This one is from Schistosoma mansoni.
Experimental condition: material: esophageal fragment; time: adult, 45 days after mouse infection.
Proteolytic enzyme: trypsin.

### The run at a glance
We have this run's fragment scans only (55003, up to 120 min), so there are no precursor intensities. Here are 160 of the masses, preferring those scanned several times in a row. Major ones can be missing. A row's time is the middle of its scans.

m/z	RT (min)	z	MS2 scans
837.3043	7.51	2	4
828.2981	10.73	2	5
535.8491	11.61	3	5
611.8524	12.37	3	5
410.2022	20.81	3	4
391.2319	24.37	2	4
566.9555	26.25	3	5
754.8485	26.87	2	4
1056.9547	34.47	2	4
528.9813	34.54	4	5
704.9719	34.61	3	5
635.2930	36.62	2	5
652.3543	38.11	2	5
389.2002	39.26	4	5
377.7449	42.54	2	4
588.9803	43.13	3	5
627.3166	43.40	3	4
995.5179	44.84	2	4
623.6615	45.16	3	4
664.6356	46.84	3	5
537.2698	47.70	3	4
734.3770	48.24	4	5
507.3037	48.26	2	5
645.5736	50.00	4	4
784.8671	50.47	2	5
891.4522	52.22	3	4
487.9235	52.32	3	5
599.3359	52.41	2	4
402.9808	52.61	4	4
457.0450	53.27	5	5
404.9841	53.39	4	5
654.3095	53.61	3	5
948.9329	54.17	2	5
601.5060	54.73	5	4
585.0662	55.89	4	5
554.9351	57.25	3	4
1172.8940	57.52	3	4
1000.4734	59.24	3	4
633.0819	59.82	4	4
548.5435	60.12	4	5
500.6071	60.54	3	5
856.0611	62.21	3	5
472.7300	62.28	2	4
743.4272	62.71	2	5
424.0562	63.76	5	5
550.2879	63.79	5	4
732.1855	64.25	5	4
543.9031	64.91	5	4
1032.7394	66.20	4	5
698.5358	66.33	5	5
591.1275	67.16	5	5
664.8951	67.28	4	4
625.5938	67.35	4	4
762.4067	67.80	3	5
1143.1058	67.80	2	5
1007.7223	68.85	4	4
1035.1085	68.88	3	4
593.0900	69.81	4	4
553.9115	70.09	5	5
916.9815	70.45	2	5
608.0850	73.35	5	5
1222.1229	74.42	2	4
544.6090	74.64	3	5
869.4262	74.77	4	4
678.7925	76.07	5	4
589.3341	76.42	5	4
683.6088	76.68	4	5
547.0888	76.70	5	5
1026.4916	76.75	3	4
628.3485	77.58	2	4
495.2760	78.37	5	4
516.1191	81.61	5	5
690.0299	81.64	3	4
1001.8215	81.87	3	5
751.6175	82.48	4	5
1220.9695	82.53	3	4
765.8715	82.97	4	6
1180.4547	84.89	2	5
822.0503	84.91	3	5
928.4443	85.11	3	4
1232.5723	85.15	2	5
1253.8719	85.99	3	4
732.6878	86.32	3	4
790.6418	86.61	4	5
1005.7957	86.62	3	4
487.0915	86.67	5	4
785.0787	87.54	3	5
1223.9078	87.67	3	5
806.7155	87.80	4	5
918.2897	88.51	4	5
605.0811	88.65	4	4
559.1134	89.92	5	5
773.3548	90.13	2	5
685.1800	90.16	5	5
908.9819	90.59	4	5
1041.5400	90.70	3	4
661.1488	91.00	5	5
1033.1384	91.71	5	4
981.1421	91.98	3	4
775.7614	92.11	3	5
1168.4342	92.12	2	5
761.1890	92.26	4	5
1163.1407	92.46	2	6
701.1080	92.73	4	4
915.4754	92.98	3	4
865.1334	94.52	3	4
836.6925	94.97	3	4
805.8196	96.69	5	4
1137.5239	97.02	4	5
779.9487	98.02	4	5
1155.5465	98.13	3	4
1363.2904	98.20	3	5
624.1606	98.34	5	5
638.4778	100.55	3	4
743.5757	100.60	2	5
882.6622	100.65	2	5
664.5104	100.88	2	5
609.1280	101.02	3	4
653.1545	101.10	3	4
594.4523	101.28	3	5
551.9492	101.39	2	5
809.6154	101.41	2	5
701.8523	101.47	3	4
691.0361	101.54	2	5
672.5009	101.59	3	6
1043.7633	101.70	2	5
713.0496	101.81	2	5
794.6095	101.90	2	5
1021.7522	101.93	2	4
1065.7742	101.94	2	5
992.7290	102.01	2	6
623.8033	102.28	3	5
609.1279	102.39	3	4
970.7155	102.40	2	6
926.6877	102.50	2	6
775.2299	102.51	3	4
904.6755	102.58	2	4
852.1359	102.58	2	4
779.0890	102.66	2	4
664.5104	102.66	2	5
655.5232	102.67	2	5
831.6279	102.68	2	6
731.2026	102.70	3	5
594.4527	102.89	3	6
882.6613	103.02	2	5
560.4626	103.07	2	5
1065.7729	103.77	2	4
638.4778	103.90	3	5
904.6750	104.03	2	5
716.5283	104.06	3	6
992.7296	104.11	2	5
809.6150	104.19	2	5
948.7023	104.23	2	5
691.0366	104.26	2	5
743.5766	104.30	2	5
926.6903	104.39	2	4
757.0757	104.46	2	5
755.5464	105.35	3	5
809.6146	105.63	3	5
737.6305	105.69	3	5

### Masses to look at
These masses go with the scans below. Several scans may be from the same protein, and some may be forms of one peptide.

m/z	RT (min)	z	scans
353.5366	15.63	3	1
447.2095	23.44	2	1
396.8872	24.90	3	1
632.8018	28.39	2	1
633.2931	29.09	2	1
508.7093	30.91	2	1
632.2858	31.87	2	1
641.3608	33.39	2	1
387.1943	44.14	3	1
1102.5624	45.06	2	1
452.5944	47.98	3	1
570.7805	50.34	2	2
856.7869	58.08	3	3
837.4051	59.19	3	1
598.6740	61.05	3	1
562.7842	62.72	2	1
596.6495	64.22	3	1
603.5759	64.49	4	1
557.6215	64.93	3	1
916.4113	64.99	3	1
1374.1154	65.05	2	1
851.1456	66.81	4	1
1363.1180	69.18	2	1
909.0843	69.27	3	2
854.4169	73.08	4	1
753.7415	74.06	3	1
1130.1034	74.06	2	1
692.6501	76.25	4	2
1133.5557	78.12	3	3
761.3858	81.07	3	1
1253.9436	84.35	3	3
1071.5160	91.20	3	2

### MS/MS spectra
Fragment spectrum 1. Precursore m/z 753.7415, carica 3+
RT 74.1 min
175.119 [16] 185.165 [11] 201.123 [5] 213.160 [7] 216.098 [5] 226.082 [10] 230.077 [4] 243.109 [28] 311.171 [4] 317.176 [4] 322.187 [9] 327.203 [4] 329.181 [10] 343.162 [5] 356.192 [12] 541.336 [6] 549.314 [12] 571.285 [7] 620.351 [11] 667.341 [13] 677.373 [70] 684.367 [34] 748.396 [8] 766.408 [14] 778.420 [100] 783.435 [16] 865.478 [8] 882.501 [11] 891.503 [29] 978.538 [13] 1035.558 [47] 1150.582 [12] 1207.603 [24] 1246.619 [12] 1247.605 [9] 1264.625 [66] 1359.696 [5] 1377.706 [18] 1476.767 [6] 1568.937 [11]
Peak identities: 175.119: y1, 185.165: internal-LV-CO, 201.123: internal-SL, 213.160: internal-LV, 216.098: internal-TN, 226.082: b2-NH3, 230.077: internal-GGD, 243.109: b2, 311.171: internal-ITN-H2O, 322.187: y2, 327.203: internal-NLV, 329.181: internal-ITN, 343.162: internal-IGGD, 356.192: b3, 549.314: y4, 571.285: b5, 620.351: y5, 667.341: b6-NH3, 677.373: y6, 684.367: b6, 766.408: b7-NH3, 778.420: y7, 783.435: b7, 865.478: b8-NH3, 882.501: b8, 891.503: y8, 978.538: y9, 1035.558: y10, 1150.582: y11, 1207.603: y12, 1246.619: y13-H2O, 1247.605: y13-NH3, 1264.625: y13, 1359.696: y14-H2O, 1377.706: y14, 1476.767: y15
Potential peptides: {"NQITNLVVIGGDGSLTGANLFR": "99%"}
Protein: ATP-dependent 6-phosphofructokinase (PFK, Q27778)

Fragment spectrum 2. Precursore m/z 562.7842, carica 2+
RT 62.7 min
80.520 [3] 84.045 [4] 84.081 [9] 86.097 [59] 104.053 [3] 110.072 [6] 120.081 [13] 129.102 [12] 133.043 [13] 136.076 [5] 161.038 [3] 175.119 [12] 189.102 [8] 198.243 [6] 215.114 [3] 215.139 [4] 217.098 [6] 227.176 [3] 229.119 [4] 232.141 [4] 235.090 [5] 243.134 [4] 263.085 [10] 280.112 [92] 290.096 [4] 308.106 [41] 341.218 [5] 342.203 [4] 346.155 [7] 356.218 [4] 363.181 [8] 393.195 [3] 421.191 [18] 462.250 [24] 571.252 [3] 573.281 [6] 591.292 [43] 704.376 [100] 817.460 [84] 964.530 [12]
Peak identities: 84.045: imm(E-H2O), 86.097: imm(L/I), 104.053: imm(M), 120.081: imm(F), 133.043: a1, 175.119: y1, 215.114: y2-NH3, 215.139: internal-LE-CO, 227.176: internal-IL, 229.119: internal-EV, 232.141: y2, 243.134: internal-LE, 280.112: a2, 290.096: b2-H2O, 308.106: b2, 342.203: internal-LEV, 346.155: y3-NH3, 356.218: internal-ILE, 363.181: y3, 393.195: a3, 421.191: b3, 462.250: y4, 573.281: y5-H2O, 591.292: y5, 704.376: y6, 817.460: y7, 964.530: y8
Potential peptides: {"C(cam)FILEVMGR": "99%"}
Protein: ATP-dependent 6-phosphofructokinase (PFK, Q27778)

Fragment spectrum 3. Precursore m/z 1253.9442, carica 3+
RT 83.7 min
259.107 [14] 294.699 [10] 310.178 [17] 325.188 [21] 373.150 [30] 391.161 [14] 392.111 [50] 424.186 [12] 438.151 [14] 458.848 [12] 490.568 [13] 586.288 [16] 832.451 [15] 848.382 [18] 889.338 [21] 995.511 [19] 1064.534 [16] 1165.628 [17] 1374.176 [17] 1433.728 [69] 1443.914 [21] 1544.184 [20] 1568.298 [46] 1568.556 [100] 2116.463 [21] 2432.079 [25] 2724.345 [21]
Peak identities: nothing assigned
Potential peptides: no peptide assigned

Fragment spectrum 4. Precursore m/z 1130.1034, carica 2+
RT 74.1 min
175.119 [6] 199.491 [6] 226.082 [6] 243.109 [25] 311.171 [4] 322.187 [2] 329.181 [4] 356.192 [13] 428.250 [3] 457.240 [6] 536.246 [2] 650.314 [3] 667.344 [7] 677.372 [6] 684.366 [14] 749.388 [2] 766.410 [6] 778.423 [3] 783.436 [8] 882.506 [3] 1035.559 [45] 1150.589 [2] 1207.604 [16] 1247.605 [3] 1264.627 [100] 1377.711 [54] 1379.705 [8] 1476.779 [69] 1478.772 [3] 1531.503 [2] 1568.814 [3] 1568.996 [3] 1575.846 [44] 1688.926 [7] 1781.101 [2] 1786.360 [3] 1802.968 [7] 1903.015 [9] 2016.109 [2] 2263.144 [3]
The same neutral mass as scan 1, in a different charge state and at about the same time. The peaks in common include scan 1's y6, y7, y10, y11, y12, y13, y14 and y15.
Peak identities: 175.119: y1, 226.082: b2-NH3, 243.109: b2, 311.171: internal-ITN-H2O, 322.187: y2, 329.181: internal-ITN, 356.192: b3, 428.250: internal-TNLV, 457.240: b4, 667.344: b6-NH3, 677.372: y6, 684.366: b6, 766.410: b7-NH3, 778.423: y7, 783.436: b7, 882.506: b8, 1035.559: y10, 1150.589: y11, 1207.604: y12, 1247.605: y13-NH3, 1264.627: y13, 1377.711: y14, 1476.779: y15, 1575.846: y16, 1688.926: y17, 1802.968: y18
Potential peptides: {"NQITNLVVIGGDGSLTGANLFR": "99%"}
Protein: ATP-dependent 6-phosphofructokinase (PFK, Q27778)

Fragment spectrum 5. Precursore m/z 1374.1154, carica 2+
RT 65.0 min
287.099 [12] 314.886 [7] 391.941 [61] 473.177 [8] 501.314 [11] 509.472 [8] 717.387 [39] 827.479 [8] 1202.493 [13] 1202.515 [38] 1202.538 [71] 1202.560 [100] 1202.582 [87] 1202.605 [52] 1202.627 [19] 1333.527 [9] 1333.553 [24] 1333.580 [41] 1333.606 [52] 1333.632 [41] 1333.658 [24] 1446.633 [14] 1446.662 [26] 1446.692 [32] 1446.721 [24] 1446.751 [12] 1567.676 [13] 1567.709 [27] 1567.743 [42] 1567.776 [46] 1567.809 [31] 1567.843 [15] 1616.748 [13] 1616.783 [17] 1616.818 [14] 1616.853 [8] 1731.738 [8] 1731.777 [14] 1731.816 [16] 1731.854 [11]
Peak identities: 287.099: b3, 473.177: b4, 501.314: y4, 717.387: y6, 1202.560: y11, 1333.606: y12, 1446.692: y13, 1616.783: y15, 1731.816: y16
Potential peptides: {"DGNWNSQDVDGLIMPESGDSEQVVR": "90%"}
Protein: HABP4_PAI-RBP1 domain-containing protein (G4VL28)

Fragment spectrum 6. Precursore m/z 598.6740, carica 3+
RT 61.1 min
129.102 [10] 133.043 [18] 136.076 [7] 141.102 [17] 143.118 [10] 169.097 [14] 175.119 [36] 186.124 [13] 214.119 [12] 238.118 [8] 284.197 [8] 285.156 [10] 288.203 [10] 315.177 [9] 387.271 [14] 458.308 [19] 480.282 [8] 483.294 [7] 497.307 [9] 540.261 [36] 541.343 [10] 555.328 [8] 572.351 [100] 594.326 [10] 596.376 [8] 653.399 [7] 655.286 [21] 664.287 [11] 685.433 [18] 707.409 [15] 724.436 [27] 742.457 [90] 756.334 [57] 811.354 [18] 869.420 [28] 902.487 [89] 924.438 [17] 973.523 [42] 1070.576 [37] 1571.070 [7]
Peak identities: 133.043: imm(C(cam)), 141.102: internal-AP-CO, 143.118: a2, 169.097: internal-AP, 175.119: y1, 186.124: internal-VN-CO, 214.119: internal-VN, 284.197: b3, 285.156: internal-GIN, 288.203: y2, 387.271: y3, 458.308: y4, 480.282: b5-NH3, 497.307: b5, 555.328: y5-NH3, 572.351: y5, 596.376: b6, 653.399: b7, 685.433: y6, 707.409: b8-NH3, 724.436: b8, 742.457: y7, 902.487: y8, 973.523: y9, 1070.576: y10
Potential peptides: {"IGIVNVGAPAC(cam)GINAVIR": "99%"}
Protein: ATP-dependent 6-phosphofructokinase (PFK, Q27778)
Another precursor seems to contribute: KFNNC(cam)FLITDSMFR/3 at m/z 598.29, with 540.261: y4, 655.286: y5, 664.287: b5, 756.334: y6, 811.354: b6, 869.420: y7, 924.438: b7

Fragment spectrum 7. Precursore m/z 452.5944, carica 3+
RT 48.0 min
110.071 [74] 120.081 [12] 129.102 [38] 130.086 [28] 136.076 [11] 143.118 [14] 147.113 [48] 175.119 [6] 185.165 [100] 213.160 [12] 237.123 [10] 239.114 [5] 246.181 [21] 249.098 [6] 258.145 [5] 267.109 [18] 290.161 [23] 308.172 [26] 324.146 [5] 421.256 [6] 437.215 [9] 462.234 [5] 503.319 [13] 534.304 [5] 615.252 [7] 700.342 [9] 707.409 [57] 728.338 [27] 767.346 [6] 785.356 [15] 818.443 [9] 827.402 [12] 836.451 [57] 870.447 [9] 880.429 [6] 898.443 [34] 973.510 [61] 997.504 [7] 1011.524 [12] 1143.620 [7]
Peak identities: 110.071: imm(H), 120.081: imm(F), 129.102: y1-H2O, 130.086: y1-NH3, 147.113: y1, 185.165: a2, 213.160: b2, 239.114: internal-HE-CO, 246.181: y2, 249.098: internal-HE-H2O, 258.145: internal-SGL, 267.109: internal-HE, 308.172: internal-GIH, 421.256: internal-IGIH, 437.215: internal-GIHE, 503.319: y5, 707.409: y7, 818.443: y8-H2O, 836.451: y8, 973.510: y9, 997.504: b10, 1143.620: y11
Potential peptides: {"VIGIHEGFSGLVK": "99%"}
Protein: ATP-dependent 6-phosphofructokinase (PFK, Q27778)

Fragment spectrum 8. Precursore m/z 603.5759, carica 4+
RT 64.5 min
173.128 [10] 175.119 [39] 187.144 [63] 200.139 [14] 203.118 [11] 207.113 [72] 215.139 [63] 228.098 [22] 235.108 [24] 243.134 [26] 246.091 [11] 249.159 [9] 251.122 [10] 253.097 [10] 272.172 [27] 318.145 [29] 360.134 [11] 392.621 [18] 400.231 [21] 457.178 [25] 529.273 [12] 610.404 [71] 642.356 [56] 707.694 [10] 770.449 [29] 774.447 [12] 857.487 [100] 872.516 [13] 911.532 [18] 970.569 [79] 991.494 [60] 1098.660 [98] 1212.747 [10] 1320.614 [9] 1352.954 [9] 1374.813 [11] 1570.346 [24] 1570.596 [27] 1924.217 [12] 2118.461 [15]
Peak identities: 175.119: y1, 207.113: internal-SF-CO, 215.139: internal-IE-CO, 228.098: b3-H2O, 235.108: internal-SF, 243.134: internal-IE, 246.091: internal-MN, 272.172: y2, 360.134: internal-MNN, 400.231: y3, 529.273: y4, 642.356: y5, 770.449: y6, 857.487: y7, 970.569: y8, 1098.660: y9, 1374.813: y11
Potential peptides: {"GTSFMNNLATYIKLSKIEQPR": "99%"}
Protein: ATP-dependent 6-phosphofructokinase (PFK, Q27778)

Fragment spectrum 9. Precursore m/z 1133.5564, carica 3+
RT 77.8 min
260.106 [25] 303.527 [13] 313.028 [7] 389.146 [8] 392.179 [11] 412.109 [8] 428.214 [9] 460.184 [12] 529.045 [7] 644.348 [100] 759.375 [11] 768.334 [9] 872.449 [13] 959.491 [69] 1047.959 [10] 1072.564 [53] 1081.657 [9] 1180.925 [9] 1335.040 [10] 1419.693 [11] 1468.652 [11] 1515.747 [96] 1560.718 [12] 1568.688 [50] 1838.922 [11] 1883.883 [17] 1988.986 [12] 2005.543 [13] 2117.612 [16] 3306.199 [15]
Peak identities: 260.106: b3, 389.146: b4, 428.214: y8-NH3++, 460.184: b5, 644.348: y6, 759.375: y7, 872.449: y8, 959.491: y9, 1072.564: y10, 1515.747: y14, 1883.883: b18
Potential peptides: {"MGAEAVLALMDADRDPNLPSC(cam)VISLDGNQAVR": "90%"}
Protein: ATP-dependent 6-phosphofructokinase (PFK, Q27778)

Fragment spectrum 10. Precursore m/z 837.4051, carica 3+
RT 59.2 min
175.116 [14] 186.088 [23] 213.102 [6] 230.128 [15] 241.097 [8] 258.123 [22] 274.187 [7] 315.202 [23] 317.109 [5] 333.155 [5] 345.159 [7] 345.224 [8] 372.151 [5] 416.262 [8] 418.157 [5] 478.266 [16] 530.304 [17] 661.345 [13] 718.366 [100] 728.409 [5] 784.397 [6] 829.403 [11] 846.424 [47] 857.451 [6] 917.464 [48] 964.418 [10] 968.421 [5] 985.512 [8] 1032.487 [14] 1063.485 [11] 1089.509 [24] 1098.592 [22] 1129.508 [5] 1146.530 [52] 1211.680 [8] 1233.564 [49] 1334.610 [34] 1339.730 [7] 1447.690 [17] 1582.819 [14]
Peak identities: 175.116: y1, 186.088: b2, 274.187: y2, 317.109: internal-SGGD, 333.155: b3, 345.159: internal-C(cam)IA, 345.224: y3, 372.151: internal-GDAQ, 416.262: y4, 530.304: y5, 661.345: y6, 718.366: y7, 829.403: y8-NH3, 846.424: y8, 917.464: y9, 964.418: b9, 1032.487: y10, 1063.485: b10, 1089.509: y11, 1129.508: y12-NH3, 1146.530: y12, 1233.564: y13, 1334.610: y14, 1447.690: y15
Potential peptides: {"GQFTGEC(cam)IAVLTSGGDAQGMNAAVR": "90%"}
Protein: ATP-dependent 6-phosphofructokinase (PFK, Q27778)

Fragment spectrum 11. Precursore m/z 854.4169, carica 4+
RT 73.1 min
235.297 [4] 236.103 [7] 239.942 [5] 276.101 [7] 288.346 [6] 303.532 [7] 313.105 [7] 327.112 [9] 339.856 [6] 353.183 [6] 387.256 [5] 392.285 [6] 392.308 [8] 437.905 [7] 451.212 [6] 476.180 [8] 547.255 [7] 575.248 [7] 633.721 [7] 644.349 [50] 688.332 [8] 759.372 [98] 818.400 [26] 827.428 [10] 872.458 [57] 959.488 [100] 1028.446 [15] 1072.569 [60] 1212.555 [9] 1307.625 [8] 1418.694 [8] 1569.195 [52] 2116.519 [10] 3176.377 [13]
Compared with scan 9, this peptide measures about 15.99 Da heavier. Shared peaks include that scan's y6, y9 and y10. Moved by the same mass: scan 9's b3 to 276.101, b5 to 476.180.
Peak identities: 276.101: b3, 476.180: b5, 547.255: a6, 575.248: b6, 644.349: y6, 688.332: b7, 759.372: b8, 872.458: b9, 959.488: y9, 1072.569: y10, 1418.694: y13
Potential peptides: {"M(ox)GAEAVLALMDADRDPNLPSC(cam)VISLDGNQAVR": "90%"}
Protein: ATP-dependent 6-phosphofructokinase (PFK, Q27778)

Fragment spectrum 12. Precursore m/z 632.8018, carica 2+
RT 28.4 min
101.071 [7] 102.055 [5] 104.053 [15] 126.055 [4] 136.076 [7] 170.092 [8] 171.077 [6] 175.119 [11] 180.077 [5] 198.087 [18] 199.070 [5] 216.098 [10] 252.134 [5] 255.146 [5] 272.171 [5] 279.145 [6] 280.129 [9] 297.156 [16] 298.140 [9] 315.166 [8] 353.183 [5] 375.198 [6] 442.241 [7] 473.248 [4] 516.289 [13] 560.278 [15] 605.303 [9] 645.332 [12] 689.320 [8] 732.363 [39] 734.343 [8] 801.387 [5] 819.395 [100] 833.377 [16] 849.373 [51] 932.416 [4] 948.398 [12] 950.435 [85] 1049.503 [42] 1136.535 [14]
Peak identities: 101.071: a1, 102.055: imm(E), 104.053: imm(M), 175.119: y1, 198.087: b2-H2O, 199.070: b2-NH3, 216.098: b2, 297.156: b3-H2O, 298.140: b3-NH3, 315.166: b3, 516.289: y4, 645.332: y5, 732.363: y6, 801.387: y7-H2O, 819.395: y7, 950.435: y8, 1049.503: y9, 1136.535: y10
Potential peptides: {"QSVMSSENNLR": "99%"}
Protein: ATP-dependent 6-phosphofructokinase (PFK, Q27778)
Another precursor seems to contribute: RGEVYEDVDGSESSNPR/3 at m/z 632.62, with 272.171: y2, 442.241: b4, 473.248: y4, 560.278: y5, 605.303: b5, 689.320: y6, 734.343: b6, 833.377: y8, 849.373: b7, 948.398: y9

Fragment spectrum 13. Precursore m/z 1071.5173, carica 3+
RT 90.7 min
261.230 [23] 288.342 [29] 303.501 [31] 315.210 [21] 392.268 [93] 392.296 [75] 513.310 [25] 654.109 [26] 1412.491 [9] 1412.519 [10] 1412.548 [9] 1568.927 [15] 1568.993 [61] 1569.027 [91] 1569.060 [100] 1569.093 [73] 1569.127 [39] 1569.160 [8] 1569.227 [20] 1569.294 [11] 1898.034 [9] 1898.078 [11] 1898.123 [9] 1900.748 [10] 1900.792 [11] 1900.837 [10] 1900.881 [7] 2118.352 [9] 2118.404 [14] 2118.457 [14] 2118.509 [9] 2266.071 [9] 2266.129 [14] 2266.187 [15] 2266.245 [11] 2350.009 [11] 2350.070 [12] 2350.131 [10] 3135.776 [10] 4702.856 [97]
Peak identities: nothing assigned
Potential peptides: none found

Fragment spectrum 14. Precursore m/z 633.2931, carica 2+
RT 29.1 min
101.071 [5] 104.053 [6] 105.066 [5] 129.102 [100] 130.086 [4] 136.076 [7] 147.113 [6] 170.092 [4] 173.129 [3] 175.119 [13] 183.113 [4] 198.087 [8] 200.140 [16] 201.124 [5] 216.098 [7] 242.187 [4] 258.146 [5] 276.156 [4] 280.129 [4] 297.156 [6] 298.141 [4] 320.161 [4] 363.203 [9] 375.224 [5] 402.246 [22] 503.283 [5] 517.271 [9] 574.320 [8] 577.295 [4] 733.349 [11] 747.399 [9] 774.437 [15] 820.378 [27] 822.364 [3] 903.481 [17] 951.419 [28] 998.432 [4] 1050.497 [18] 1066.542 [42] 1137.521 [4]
Relative to scan 12, this peptide measures about 0.98 Da heavier. Shared peaks include scan 12's b2 and y1. Shifted by that mass: that scan's y4 to 517.271, y6 to 733.349, y7 to 820.378, y8 to 951.419, y9 to 1050.497.
Peak identities: 101.071: a1, 104.053: imm(M), 175.119: y1, 198.087: b2-H2O, 216.098: b2, 297.156: b3-H2O, 298.141: b3-NH3, 402.246: y3, 517.271: y4, 733.349: y6, 820.378: y7, 951.419: y8, 1050.497: y9, 1137.521: y10
Potential peptides: {"QSVMSSEN(deam)NLR": "98%"}
Protein: ATP-dependent 6-phosphofructokinase (PFK, Q27778)

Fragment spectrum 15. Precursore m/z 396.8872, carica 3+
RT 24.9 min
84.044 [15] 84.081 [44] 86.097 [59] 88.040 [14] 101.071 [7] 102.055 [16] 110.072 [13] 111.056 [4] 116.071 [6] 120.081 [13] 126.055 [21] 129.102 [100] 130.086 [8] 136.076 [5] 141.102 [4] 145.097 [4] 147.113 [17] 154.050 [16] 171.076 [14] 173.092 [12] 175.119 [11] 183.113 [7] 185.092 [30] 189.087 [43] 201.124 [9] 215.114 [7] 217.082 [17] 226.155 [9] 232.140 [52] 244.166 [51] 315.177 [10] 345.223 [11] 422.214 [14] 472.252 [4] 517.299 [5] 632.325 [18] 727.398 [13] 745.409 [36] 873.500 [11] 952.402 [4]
Peak identities: 84.044: imm(E-H2O), 84.081: imm(K-NH3), 86.097: imm(L/I), 88.040: imm(D), 102.055: imm(E), 129.102: y1-H2O, 130.086: y1-NH3, 147.113: y1, 189.087: a2, 217.082: b2, 226.155: y2-H2O, 244.166: y2, 517.299: y5, 632.325: y6, 727.398: y7-H2O, 745.409: y7, 873.500: y8
Potential peptides: {"SEVKLDTATPK": "99%"}
Protein: HABP4_PAI-RBP1 domain-containing protein (G4VL28)

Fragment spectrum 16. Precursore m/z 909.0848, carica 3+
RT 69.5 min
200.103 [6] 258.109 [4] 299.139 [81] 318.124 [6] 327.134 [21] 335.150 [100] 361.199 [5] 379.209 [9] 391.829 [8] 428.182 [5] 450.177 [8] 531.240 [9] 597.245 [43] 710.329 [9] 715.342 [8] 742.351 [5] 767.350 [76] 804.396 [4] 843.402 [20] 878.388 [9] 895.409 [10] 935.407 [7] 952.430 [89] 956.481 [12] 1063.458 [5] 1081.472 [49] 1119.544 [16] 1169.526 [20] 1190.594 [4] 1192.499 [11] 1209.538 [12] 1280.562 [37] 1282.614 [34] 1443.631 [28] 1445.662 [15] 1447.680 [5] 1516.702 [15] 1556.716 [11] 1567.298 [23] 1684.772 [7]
Peak identities: 200.103: internal-AQ, 258.109: internal-QE, 299.139: a2, 318.124: y2-NH3, 327.134: b2, 335.150: y2, 379.209: internal-IHQ, 428.182: b3, 450.177: y3, 597.245: y4, 710.329: y5, 767.350: y6, 878.388: y7-NH3, 895.409: y7, 935.407: y8-NH3, 952.430: y8, 1063.458: y9-H2O, 1081.472: y9, 1169.526: b9, 1192.499: y10-NH3, 1209.538: y10, 1280.562: y11, 1282.614: b10, 1443.631: y12, 1445.662: b11, 1516.702: b12, 1556.716: y13, 1684.772: y14
Potential peptides: {"YYTSEFIHQLYAQEGQGIFDC(cam)R": "99%"}
Protein: a variant or close relative of ATP-dependent 6-phosphofructokinase (PFK, Q27778)

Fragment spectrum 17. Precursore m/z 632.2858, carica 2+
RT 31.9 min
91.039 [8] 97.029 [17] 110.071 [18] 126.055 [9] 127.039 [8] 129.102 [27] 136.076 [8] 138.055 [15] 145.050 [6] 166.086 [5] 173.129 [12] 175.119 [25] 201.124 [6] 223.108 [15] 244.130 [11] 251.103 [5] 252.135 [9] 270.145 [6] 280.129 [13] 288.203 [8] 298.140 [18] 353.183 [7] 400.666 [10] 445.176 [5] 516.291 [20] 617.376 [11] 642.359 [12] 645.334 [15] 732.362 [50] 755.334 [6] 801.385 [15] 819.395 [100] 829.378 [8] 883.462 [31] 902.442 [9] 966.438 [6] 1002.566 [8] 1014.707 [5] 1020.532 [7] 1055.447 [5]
Against scan 12, this peptide measures about 1.03 Da lighter. The peaks in common include scan 12's y1, y4, y5, y6 and y7.
Peak identities: 175.119: y1, 270.145: a3, 280.129: b3-H2O, 288.203: y2, 298.140: b3, 445.176: b4, 516.291: y4, 645.334: y5, 732.362: y6, 801.385: y7-H2O, 819.395: y7, 966.438: y8
Potential peptides: {"(pyro)-QSVM(ox)SSENNLR": "99%"}
Protein: ATP-dependent 6-phosphofructokinase (PFK, Q27778)

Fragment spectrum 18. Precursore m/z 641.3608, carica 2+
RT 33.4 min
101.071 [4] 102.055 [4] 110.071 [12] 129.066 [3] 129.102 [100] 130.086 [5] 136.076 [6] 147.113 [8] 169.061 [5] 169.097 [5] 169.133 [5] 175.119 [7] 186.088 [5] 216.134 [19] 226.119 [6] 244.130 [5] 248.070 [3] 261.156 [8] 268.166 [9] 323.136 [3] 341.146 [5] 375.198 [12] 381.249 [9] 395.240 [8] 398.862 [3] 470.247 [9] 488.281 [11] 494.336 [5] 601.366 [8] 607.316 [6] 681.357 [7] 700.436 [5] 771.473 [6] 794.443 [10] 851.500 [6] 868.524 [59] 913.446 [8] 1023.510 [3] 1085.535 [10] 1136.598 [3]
Peak identities: 101.071: imm(Q), 129.102: y1-H2O, 130.086: y1-NH3, 147.113: y1, 244.130: y2-NH3, 261.156: y2, 268.166: internal-PAV, 375.198: y3, 381.249: internal-PAVL, 488.281: y4, 494.336: internal-PAVLL, 601.366: y5, 681.357: b7, 700.436: y6, 771.473: y7, 794.443: b8, 851.500: y8-NH3, 868.524: y8
Potential peptides: {"(pyro)-QSSKPAVLLNNK": "99%"}
Protein: HABP4_PAI-RBP1 domain-containing protein (G4VL28)

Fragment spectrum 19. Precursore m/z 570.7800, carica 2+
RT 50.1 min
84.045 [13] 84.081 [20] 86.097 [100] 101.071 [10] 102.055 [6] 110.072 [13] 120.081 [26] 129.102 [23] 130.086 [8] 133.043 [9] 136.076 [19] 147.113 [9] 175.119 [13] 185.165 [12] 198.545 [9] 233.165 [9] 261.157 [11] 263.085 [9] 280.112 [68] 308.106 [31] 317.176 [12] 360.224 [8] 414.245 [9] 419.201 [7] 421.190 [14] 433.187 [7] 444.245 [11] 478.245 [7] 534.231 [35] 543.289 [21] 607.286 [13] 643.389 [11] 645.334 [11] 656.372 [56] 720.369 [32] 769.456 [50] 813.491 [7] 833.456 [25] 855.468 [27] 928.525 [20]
Compared with scan 2, the neutral mass is about 15.99 Da heavier. Recurring here: scan 2's b2, b3 and y1. Moved by the same mass: that scan's y4 to 478.245, y5 to 607.286, y6 to 720.369, y7 to 833.456.
Peak identities: 84.045: imm(E-H2O), 86.097: imm(L/I), 102.055: imm(E), 120.081: imm(F), 133.043: a1, 175.119: y1, 280.112: a2, 308.106: b2, 414.245: y4-CH4SO, 421.190: b3, 478.245: y4, 543.289: y5-CH4SO, 607.286: y5, 656.372: y6-CH4SO, 720.369: y6, 769.456: y7-CH4SO, 833.456: y7
Potential peptides: {"C(cam)FILEVM(ox)GR": "99%"}
Protein: ATP-dependent 6-phosphofructokinase (PFK, Q27778)

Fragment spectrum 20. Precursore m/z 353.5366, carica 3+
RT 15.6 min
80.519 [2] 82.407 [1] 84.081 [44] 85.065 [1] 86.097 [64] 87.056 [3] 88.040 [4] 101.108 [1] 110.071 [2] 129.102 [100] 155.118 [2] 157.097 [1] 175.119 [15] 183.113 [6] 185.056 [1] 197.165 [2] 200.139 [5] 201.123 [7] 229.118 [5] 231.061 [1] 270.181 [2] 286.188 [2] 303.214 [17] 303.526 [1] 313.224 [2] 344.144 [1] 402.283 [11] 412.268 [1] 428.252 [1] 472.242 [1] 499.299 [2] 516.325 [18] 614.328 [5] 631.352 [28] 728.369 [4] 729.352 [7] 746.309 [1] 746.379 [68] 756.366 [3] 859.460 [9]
Peak identities: 84.081: imm(K-NH3), 86.097: imm(L/I), 87.056: imm(N), 88.040: imm(D), 101.108: imm(K), 175.119: y1, 183.113: b2-NH3, 200.139: b2, 201.123: internal-ID-CO, 229.118: internal-ID, 231.061: internal-DD, 286.188: y2-NH3, 303.214: y2, 313.224: b3, 344.144: internal-IDD, 402.283: y3, 428.252: b4, 472.242: internal-KIDD, 499.299: y4-NH3, 516.325: y4, 614.328: y5-NH3, 631.352: y5, 728.369: y6-H2O, 729.352: y6-NH3, 746.379: y6, 859.460: y7
Potential peptides: {"AKIDDNVKR": "99%"}
Protein: ATP-dependent 6-phosphofructokinase (PFK, Q27778)

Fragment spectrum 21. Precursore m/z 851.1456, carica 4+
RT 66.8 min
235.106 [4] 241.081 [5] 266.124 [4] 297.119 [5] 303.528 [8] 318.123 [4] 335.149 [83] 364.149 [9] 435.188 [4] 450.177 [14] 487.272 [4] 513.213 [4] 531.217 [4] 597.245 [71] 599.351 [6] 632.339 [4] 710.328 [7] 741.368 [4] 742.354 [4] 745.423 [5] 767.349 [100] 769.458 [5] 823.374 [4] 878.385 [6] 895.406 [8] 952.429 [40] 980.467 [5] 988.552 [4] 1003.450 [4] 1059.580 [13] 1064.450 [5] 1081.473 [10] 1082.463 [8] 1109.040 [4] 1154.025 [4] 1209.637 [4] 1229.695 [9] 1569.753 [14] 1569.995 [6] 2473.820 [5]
Against scan 16, this peptide measures about 676.32 Da heavier. Shared peaks include scan 16's y2, y3, y4, y5, y6, y7, y8 and y9. Moved by the same mass: that scan's b2 to 1003.450 (b8 here).
Peak identities: 235.106: internal-YA, 266.124: internal-HQ, 318.123: y2-NH3, 335.149: y2, 364.149: b3, 435.188: b4, 450.177: y3, 531.217: b5-H2O, 597.245: y4, 710.328: y5, 767.349: y6, 878.385: y7-NH3, 895.406: y7, 952.429: y8, 1003.450: b8, 1064.450: y9-NH3, 1081.473: y9
Potential peptides: {"AEYANKYYTSEFIHQLYAQEGQGIFDC(cam)R": "90%"}
Protein: a variant or close relative of ATP-dependent 6-phosphofructokinase (PFK, Q27778)

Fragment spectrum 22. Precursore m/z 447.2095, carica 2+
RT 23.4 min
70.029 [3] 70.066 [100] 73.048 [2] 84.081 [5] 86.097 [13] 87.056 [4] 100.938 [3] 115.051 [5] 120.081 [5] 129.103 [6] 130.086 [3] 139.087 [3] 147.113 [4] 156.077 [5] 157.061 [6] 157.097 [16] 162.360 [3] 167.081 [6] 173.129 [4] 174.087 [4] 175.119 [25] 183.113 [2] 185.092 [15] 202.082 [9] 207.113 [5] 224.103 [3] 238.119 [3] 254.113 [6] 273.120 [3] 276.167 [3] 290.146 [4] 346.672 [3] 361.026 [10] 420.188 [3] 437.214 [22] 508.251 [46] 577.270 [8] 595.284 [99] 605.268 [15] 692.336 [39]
Peak identities: 70.066: imm(P), 87.056: a2, 115.051: b2, 120.081: imm(F), 157.097: internal-SP-CO, 167.081: internal-SP-H2O, 174.087: a3, 175.119: y1, 185.092: internal-SP, 202.082: b3, 273.120: y2-NH3, 290.146: y2, 346.672: y6++, 420.188: y3-NH3, 437.214: y3, 508.251: y4, 577.270: y5-H2O, 595.284: y5, 692.336: y6
Potential peptides: {"GGSPSAFDR": "99%"}
Protein: ATP-dependent 6-phosphofructokinase (PFK, Q27778)

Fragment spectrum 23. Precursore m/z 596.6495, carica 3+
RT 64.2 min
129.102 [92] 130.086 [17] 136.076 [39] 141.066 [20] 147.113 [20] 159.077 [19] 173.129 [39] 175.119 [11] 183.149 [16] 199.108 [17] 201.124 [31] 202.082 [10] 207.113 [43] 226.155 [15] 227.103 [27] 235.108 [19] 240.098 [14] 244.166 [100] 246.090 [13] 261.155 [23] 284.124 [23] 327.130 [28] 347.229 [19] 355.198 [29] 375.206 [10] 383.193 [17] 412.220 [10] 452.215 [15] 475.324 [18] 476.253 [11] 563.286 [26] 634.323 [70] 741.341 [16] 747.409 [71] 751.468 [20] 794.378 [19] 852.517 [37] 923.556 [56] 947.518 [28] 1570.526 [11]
Relative to scan 8, the neutral mass is about 623.35 Da lighter. Shifted by that mass: scan 8's y8 to 347.229 (y3 here), y9 to 475.324 (y4 here), y11 to 751.468 (y6 here).
Peak identities: 129.102: y1-H2O, 130.086: y1-NH3, 136.076: imm(Y), 141.066: b2-H2O, 147.113: y1, 159.077: b2, 347.229: y3, 475.324: y4, 751.468: y6, 852.517: y7, 923.556: y8
Potential peptides: {"GTSFMNNLATYIKLSK": "90%"}
Protein: ATP-dependent 6-phosphofructokinase (PFK, Q27778)
Another precursor seems to contribute: EQSLPEGVSIIASTMPK/3 at m/z 596.31, with 244.166: y2, 375.206: y3, 476.253: y4, 563.286: y5, 634.323: y6, 741.341: b7, 747.409: y7, 947.518: y9

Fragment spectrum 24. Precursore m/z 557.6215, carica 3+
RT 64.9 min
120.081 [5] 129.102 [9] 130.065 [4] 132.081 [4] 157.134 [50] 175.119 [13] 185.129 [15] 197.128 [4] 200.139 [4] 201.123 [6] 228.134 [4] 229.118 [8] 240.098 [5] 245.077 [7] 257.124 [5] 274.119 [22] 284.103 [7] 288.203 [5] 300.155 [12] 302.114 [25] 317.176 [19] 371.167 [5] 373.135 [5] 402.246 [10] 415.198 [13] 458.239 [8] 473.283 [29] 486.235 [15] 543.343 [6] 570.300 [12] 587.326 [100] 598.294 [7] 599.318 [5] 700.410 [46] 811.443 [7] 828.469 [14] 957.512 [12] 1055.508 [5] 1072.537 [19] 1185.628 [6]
Peak identities: 157.134: a2, 175.119: y1, 185.129: b2, 200.139: internal-IN-CO, 201.123: internal-ID-CO, 228.134: internal-IN, 229.118: internal-ID, 245.077: internal-DE, 274.119: internal-DW-CO, 288.203: y2, 300.155: b3, 302.114: internal-DW, 373.135: internal-DEQ, 402.246: y3, 415.198: internal-IDW, 458.239: a4, 473.283: y4, 486.235: b4, 570.300: y5-NH3, 587.326: y5, 599.318: b5, 700.410: y6, 811.443: y7-NH3, 828.469: y7, 957.512: y8, 1055.508: y9-NH3, 1072.537: y9, 1185.628: y10
Potential peptides: {"AIDWLDEQINANIR": "99%"}
Protein: a variant or close relative of ATP-dependent 6-phosphofructokinase (PFK, Q27778)

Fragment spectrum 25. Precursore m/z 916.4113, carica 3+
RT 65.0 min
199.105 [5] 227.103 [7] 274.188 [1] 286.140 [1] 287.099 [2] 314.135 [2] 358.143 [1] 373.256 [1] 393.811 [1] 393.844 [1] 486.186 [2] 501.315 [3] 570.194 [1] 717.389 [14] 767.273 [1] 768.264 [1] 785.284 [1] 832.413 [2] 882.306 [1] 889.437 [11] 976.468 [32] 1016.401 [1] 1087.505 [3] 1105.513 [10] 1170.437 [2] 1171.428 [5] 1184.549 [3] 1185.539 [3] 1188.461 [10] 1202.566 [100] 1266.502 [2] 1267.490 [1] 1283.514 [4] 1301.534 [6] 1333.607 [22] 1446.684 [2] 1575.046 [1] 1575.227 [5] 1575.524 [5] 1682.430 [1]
Same neutral mass as scan 5, in a different charge state and at about the same time. Shared peaks include that scan's b3, y4, y6, y11, y12 and y13.
Peak identities: 227.103: internal-PE, 274.188: y2, 286.140: internal-DGL, 287.099: b3, 314.135: internal-PES, 358.143: internal-MPE, 373.256: y3, 486.186: internal-PESGD, 501.315: y4, 570.194: b5-NH3, 717.389: y6, 785.284: b7-NH3, 832.413: y7, 889.437: y8, 976.468: y9, 1016.401: b9, 1087.505: y10-H2O, 1105.513: y10, 1170.437: b11-H2O, 1171.428: b11-NH3, 1184.549: y11-H2O, 1185.539: y11-NH3, 1188.461: b11, 1202.566: y11, 1301.534: b12, 1333.607: y12, 1446.684: y13
Potential peptides: {"DGNWNSQDVDGLIMPESGDSEQVVR": "99%"}
Protein: HABP4_PAI-RBP1 domain-containing protein (G4VL28)

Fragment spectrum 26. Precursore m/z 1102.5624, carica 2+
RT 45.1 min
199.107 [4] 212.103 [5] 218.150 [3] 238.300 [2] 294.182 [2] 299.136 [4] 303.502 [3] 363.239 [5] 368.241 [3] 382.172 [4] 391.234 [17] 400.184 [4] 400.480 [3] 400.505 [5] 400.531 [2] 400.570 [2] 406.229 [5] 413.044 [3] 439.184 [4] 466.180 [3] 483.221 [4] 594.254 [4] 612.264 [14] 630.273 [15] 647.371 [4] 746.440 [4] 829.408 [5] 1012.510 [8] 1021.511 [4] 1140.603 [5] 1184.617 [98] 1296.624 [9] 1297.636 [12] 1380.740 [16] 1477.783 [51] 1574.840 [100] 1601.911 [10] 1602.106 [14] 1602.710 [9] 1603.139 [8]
Peak identities: 199.107: b2, 212.103: internal-PN, 218.150: y2, 294.182: internal-PPV, 299.136: internal-PNS, 382.172: b4-H2O, 391.234: internal-PPPV, 400.184: b4, 406.229: y4, 439.184: internal-PPED, 483.221: b5-H2O, 612.264: b6-H2O, 630.273: b6, 647.371: y6, 746.440: y7, 1184.617: y11, 1380.740: y13, 1477.783: y14, 1574.840: y15
Potential peptides: {"TPNSTEPPPVPPEDVQITSAK": "99%"}
Protein: HABP4_PAI-RBP1 domain-containing protein (G4VL28)

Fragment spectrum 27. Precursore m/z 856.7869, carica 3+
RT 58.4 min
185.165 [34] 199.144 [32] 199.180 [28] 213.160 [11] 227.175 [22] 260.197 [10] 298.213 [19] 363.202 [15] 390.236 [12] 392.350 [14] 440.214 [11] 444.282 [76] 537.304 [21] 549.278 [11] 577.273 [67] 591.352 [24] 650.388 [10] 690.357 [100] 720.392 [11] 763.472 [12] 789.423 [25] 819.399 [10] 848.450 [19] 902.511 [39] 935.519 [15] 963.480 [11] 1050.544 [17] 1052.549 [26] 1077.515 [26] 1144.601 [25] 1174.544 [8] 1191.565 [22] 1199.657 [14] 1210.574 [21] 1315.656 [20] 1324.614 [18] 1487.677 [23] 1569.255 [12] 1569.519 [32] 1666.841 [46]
Peak identities: 185.165: a2, 213.160: b2, 260.197: y2, 363.202: internal-PPPA, 440.214: internal-PIND, 444.282: y4, 577.273: internal-PINDH, 591.352: y5, 690.357: internal-PINDHI, 720.392: y6, 789.423: b7, 848.450: y7, 902.511: b8, 963.480: y8, 1077.515: y9, 1174.544: y10-NH3, 1191.565: y10, 1666.841: y15
Potential peptides: {"VLPINDHIPPPAINNDQEFPSLK": "99%"}
Protein: HABP4_PAI-RBP1 domain-containing protein (G4VL28)
Another precursor seems to contribute: IIYNC(cam)DGDLIFTAAK/2 at m/z 857.43, with 227.175: b2, 390.236: b3, 537.304: y5, 650.388: y6, 763.472: y7, 935.519: y9, 1050.544: y10, 1210.574: y11, 1324.614: y12, 1487.677: y13

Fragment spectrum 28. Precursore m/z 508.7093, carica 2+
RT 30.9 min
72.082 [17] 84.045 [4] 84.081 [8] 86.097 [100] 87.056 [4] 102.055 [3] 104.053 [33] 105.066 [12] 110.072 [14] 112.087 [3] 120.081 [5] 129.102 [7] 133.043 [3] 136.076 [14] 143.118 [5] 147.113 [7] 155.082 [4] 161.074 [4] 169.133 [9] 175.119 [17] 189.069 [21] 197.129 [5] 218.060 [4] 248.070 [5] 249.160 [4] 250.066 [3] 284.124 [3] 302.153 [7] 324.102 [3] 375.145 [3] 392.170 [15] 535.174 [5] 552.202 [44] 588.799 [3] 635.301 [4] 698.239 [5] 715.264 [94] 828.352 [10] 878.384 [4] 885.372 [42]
Peak identities: 86.097: imm(L/I), 104.053: imm(M), 112.087: imm(R-NH3), 133.043: imm(C(cam)), 136.076: imm(Y), 161.074: a2, 175.119: y1, 189.069: b2, 218.060: internal-C(cam)G, 302.153: b3, 324.102: internal-YC(cam), 375.145: y3-NH3, 392.170: y3, 535.174: y4-NH3, 552.202: y4, 698.239: y5-NH3, 715.264: y5, 828.352: y6, 885.372: y7
Potential peptides: {"MGIYC(cam)GC(cam)R": "99%"}
Protein: ATP-dependent 6-phosphofructokinase (PFK, Q27778)

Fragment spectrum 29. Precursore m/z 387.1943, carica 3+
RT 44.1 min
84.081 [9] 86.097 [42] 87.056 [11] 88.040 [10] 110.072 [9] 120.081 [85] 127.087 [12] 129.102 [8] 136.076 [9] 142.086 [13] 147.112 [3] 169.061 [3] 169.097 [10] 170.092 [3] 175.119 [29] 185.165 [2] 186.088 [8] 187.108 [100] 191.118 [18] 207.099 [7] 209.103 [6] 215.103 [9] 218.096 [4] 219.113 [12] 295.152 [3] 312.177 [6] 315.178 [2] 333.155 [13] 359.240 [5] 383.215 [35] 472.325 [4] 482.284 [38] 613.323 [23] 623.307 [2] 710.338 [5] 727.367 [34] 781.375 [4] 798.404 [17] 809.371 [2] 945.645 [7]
Peak identities: 87.056: imm(N), 88.040: a1, 110.072: imm(H), 120.081: imm(F), 175.119: y1, 186.088: internal-AN, 187.108: a2, 191.118: internal-FA-CO, 209.103: internal-AH, 215.103: b2, 219.113: internal-FA, 295.152: y2-NH3, 312.177: y2, 333.155: internal-FAN, 383.215: y3, 482.284: y4, 613.323: y5, 710.338: y6-NH3, 727.367: y6, 781.375: y7-NH3, 798.404: y7
Potential peptides: {"DVFANMVAHR": "99%"}
Protein: HABP4_PAI-RBP1 domain-containing protein (G4VL28)

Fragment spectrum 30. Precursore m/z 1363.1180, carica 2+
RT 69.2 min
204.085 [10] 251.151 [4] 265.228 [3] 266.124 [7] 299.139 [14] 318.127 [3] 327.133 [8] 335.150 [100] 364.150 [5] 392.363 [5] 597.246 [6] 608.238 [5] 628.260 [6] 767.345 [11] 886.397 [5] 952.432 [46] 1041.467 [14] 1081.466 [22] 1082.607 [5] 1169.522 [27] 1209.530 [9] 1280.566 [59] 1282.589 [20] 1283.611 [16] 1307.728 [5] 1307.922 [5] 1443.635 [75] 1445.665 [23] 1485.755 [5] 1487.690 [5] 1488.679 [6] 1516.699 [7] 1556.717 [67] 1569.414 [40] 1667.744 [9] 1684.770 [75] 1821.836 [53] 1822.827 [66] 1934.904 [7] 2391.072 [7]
Same neutral mass as scan 16, at another charge and at about the same time. Recurring here: scan 16's y6, y8, y9, y10, y11, y12, y13 and y14.
Peak identities: 251.151: internal-IH, 266.124: internal-HQ, 299.139: a2, 318.127: y2-NH3, 327.133: b2, 335.150: y2, 364.150: internal-SEF, 597.246: y4, 767.345: y6, 886.397: b7-H2O, 952.432: y8, 1041.467: b8, 1081.466: y9, 1169.522: b9, 1209.530: y10, 1280.566: y11, 1282.589: b10, 1443.635: y12, 1445.665: b11, 1516.699: b12, 1556.717: y13, 1667.744: y14-NH3, 1684.770: y14, 1821.836: y15, 1822.827: y15 M+1, 1934.904: y16, 2391.072: b20
Potential peptides: {"YYTSEFIHQLYAQEGQGIFDC(cam)R": "99%"}
Protein: a variant or close relative of ATP-dependent 6-phosphofructokinase (PFK, Q27778)

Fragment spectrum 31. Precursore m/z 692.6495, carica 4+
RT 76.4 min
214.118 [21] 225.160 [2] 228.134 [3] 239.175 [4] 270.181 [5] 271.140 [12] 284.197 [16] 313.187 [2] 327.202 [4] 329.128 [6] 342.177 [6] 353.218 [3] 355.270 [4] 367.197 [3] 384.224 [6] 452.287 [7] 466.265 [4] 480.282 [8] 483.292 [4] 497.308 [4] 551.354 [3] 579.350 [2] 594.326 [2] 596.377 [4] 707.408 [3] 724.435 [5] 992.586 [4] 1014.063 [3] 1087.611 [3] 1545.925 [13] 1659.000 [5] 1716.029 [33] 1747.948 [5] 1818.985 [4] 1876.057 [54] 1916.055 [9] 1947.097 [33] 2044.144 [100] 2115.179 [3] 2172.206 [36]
Compared with scan 6, the neutral mass is about 973.57 Da heavier. The peaks in common include scan 6's b3, b5, b6 and b8. Shifted by that mass: scan 6's y5 to 1545.925 (y14 here), y6 to 1659.000 (y15 here), y7 to 1716.029 (y16 here), y8 to 1876.057 (y17 here), y9 to 1947.097 (y18 here).
Peak identities: 214.118: internal-VN, 228.134: internal-IN, 270.181: internal-GIV, 271.140: internal-NVG, 284.197: b3, 313.187: internal-VNV, 327.202: internal-IVN, 329.128: internal-PAC(cam), 342.177: internal-NVGA, 384.224: internal-GIVN, 480.282: b5-NH3, 497.308: b5, 579.350: b6-NH3, 596.377: b6, 707.408: b8-NH3, 724.435: b8, 992.586: y9, 1014.063: y19-NH3++, 1545.925: y14, 1659.000: y15, 1716.029: y16, 1876.057: y17, 1947.097: y18, 2044.144: y19, 2115.179: y20, 2172.206: y21
Potential peptides: {"IGIVNVGAPAC(cam)GINAVIRGFTRLGITK": "90%"}
Protein: ATP-dependent 6-phosphofructokinase (PFK, Q27778)

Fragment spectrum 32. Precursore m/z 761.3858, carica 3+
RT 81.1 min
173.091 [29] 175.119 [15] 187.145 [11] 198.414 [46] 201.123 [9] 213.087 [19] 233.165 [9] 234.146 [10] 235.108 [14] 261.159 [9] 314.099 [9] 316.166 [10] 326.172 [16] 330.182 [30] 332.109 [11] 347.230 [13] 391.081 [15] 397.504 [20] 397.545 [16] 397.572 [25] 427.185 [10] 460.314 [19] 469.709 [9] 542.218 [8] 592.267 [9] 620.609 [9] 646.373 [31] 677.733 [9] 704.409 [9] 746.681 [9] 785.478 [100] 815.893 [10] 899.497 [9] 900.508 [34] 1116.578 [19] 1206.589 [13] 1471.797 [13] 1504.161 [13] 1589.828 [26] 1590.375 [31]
Peak identities: 234.146: y2, 235.108: b2, 314.099: internal-DDT-H2O, 326.172: internal-PDI, 330.182: b3-H2O, 332.109: internal-DDT, 347.230: y3, 460.314: y4, 785.478: y7, 900.508: y8, 1116.578: y10
Potential peptides: {"FSLFLDDTLNSEDPDILLSK": "90%"}
Protein: HABP4_PAI-RBP1 domain-containing protein (G4VL28)

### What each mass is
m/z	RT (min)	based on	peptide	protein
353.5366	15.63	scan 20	AKIDDNVKR	PFK
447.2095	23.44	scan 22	GGSPSAFDR	PFK
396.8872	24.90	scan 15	SEVKLDTATPK	HABP4_PAI-RBP1 domain-containing protein (G4VL28)
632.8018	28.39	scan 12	QSVMSSENNLR	PFK
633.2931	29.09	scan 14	QSVMSSEN(deam)NLR	PFK
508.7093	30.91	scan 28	MGIYC(cam)GC(cam)R	PFK
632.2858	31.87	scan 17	(pyro)-QSVM(ox)SSENNLR	PFK
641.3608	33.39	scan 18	(pyro)-QSSKPAVLLNNK	HABP4_PAI-RBP1 domain-containing protein (G4VL28)
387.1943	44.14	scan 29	DVFANMVAHR	HABP4_PAI-RBP1 domain-containing protein (G4VL28)
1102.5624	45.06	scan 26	TPNSTEPPPVPPEDVQITSAK	HABP4_PAI-RBP1 domain-containing protein (G4VL28)
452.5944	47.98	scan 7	VIGIHEGFSGLVK	PFK
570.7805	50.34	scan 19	C(cam)FILEVM(ox)GR	PFK
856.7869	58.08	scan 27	VLPINDHIPPPAINNDQEFPSLK	HABP4_PAI-RBP1 domain-containing protein (G4VL28)
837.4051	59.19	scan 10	GQFTGEC(cam)IAVLTSGGDAQGMNAAVR	PFK
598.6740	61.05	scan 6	IGIVNVGAPAC(cam)GINAVIR	PFK
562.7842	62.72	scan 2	C(cam)FILEVMGR	PFK
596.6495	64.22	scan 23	GTSFMNNLATYIKLSK	PFK
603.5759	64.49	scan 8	GTSFMNNLATYIKLSKIEQPR	PFK
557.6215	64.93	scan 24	AIDWLDEQINANIR	a variant or close relative of PFK
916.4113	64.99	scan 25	DGNWNSQDVDGLIMPESGDSEQVVR	HABP4_PAI-RBP1 domain-containing protein (G4VL28)
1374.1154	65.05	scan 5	DGNWNSQDVDGLIMPESGDSEQVVR	HABP4_PAI-RBP1 domain-containing protein (G4VL28)
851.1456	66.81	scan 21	AEYANKYYTSEFIHQLYAQEGQGIFDC(cam)R	a variant or close relative of PFK
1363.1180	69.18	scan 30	YYTSEFIHQLYAQEGQGIFDC(cam)R	a variant or close relative of PFK
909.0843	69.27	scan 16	YYTSEFIHQLYAQEGQGIFDC(cam)R	a variant or close relative of PFK
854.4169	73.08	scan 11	M(ox)GAEAVLALMDADRDPNLPSC(cam)VISLDGNQAVR	PFK
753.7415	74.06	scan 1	NQITNLVVIGGDGSLTGANLFR	PFK
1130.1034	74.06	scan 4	NQITNLVVIGGDGSLTGANLFR	PFK
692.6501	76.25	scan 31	IGIVNVGAPAC(cam)GINAVIRGFTRLGITK	PFK
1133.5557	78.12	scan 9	MGAEAVLALMDADRDPNLPSC(cam)VISLDGNQAVR	PFK
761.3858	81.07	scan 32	FSLFLDDTLNSEDPDILLSK	HABP4_PAI-RBP1 domain-containing protein (G4VL28)
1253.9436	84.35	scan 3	unknown	-
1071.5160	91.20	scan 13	unknown	-

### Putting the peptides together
- Scans 1, 2, 4, 6, 7, 8, 9, 10, 11, 12, 14, 16, 17, 19, 20, 21, 22, 23, 24, 28, 30 and 31: 16 peptides of ATP-dependent 6-phosphofructokinase (PFK, Q27778) or of its close relatives.
- Scans 5, 15, 18, 25, 26, 27, 29 and 32: 7 peptides of HABP4_PAI-RBP1 domain-containing protein (G4VL28). These scans cover residues 18-37, 69-79, 87-107, 207-231, 279-290, 300-309 and 395-417 of its 417 residues.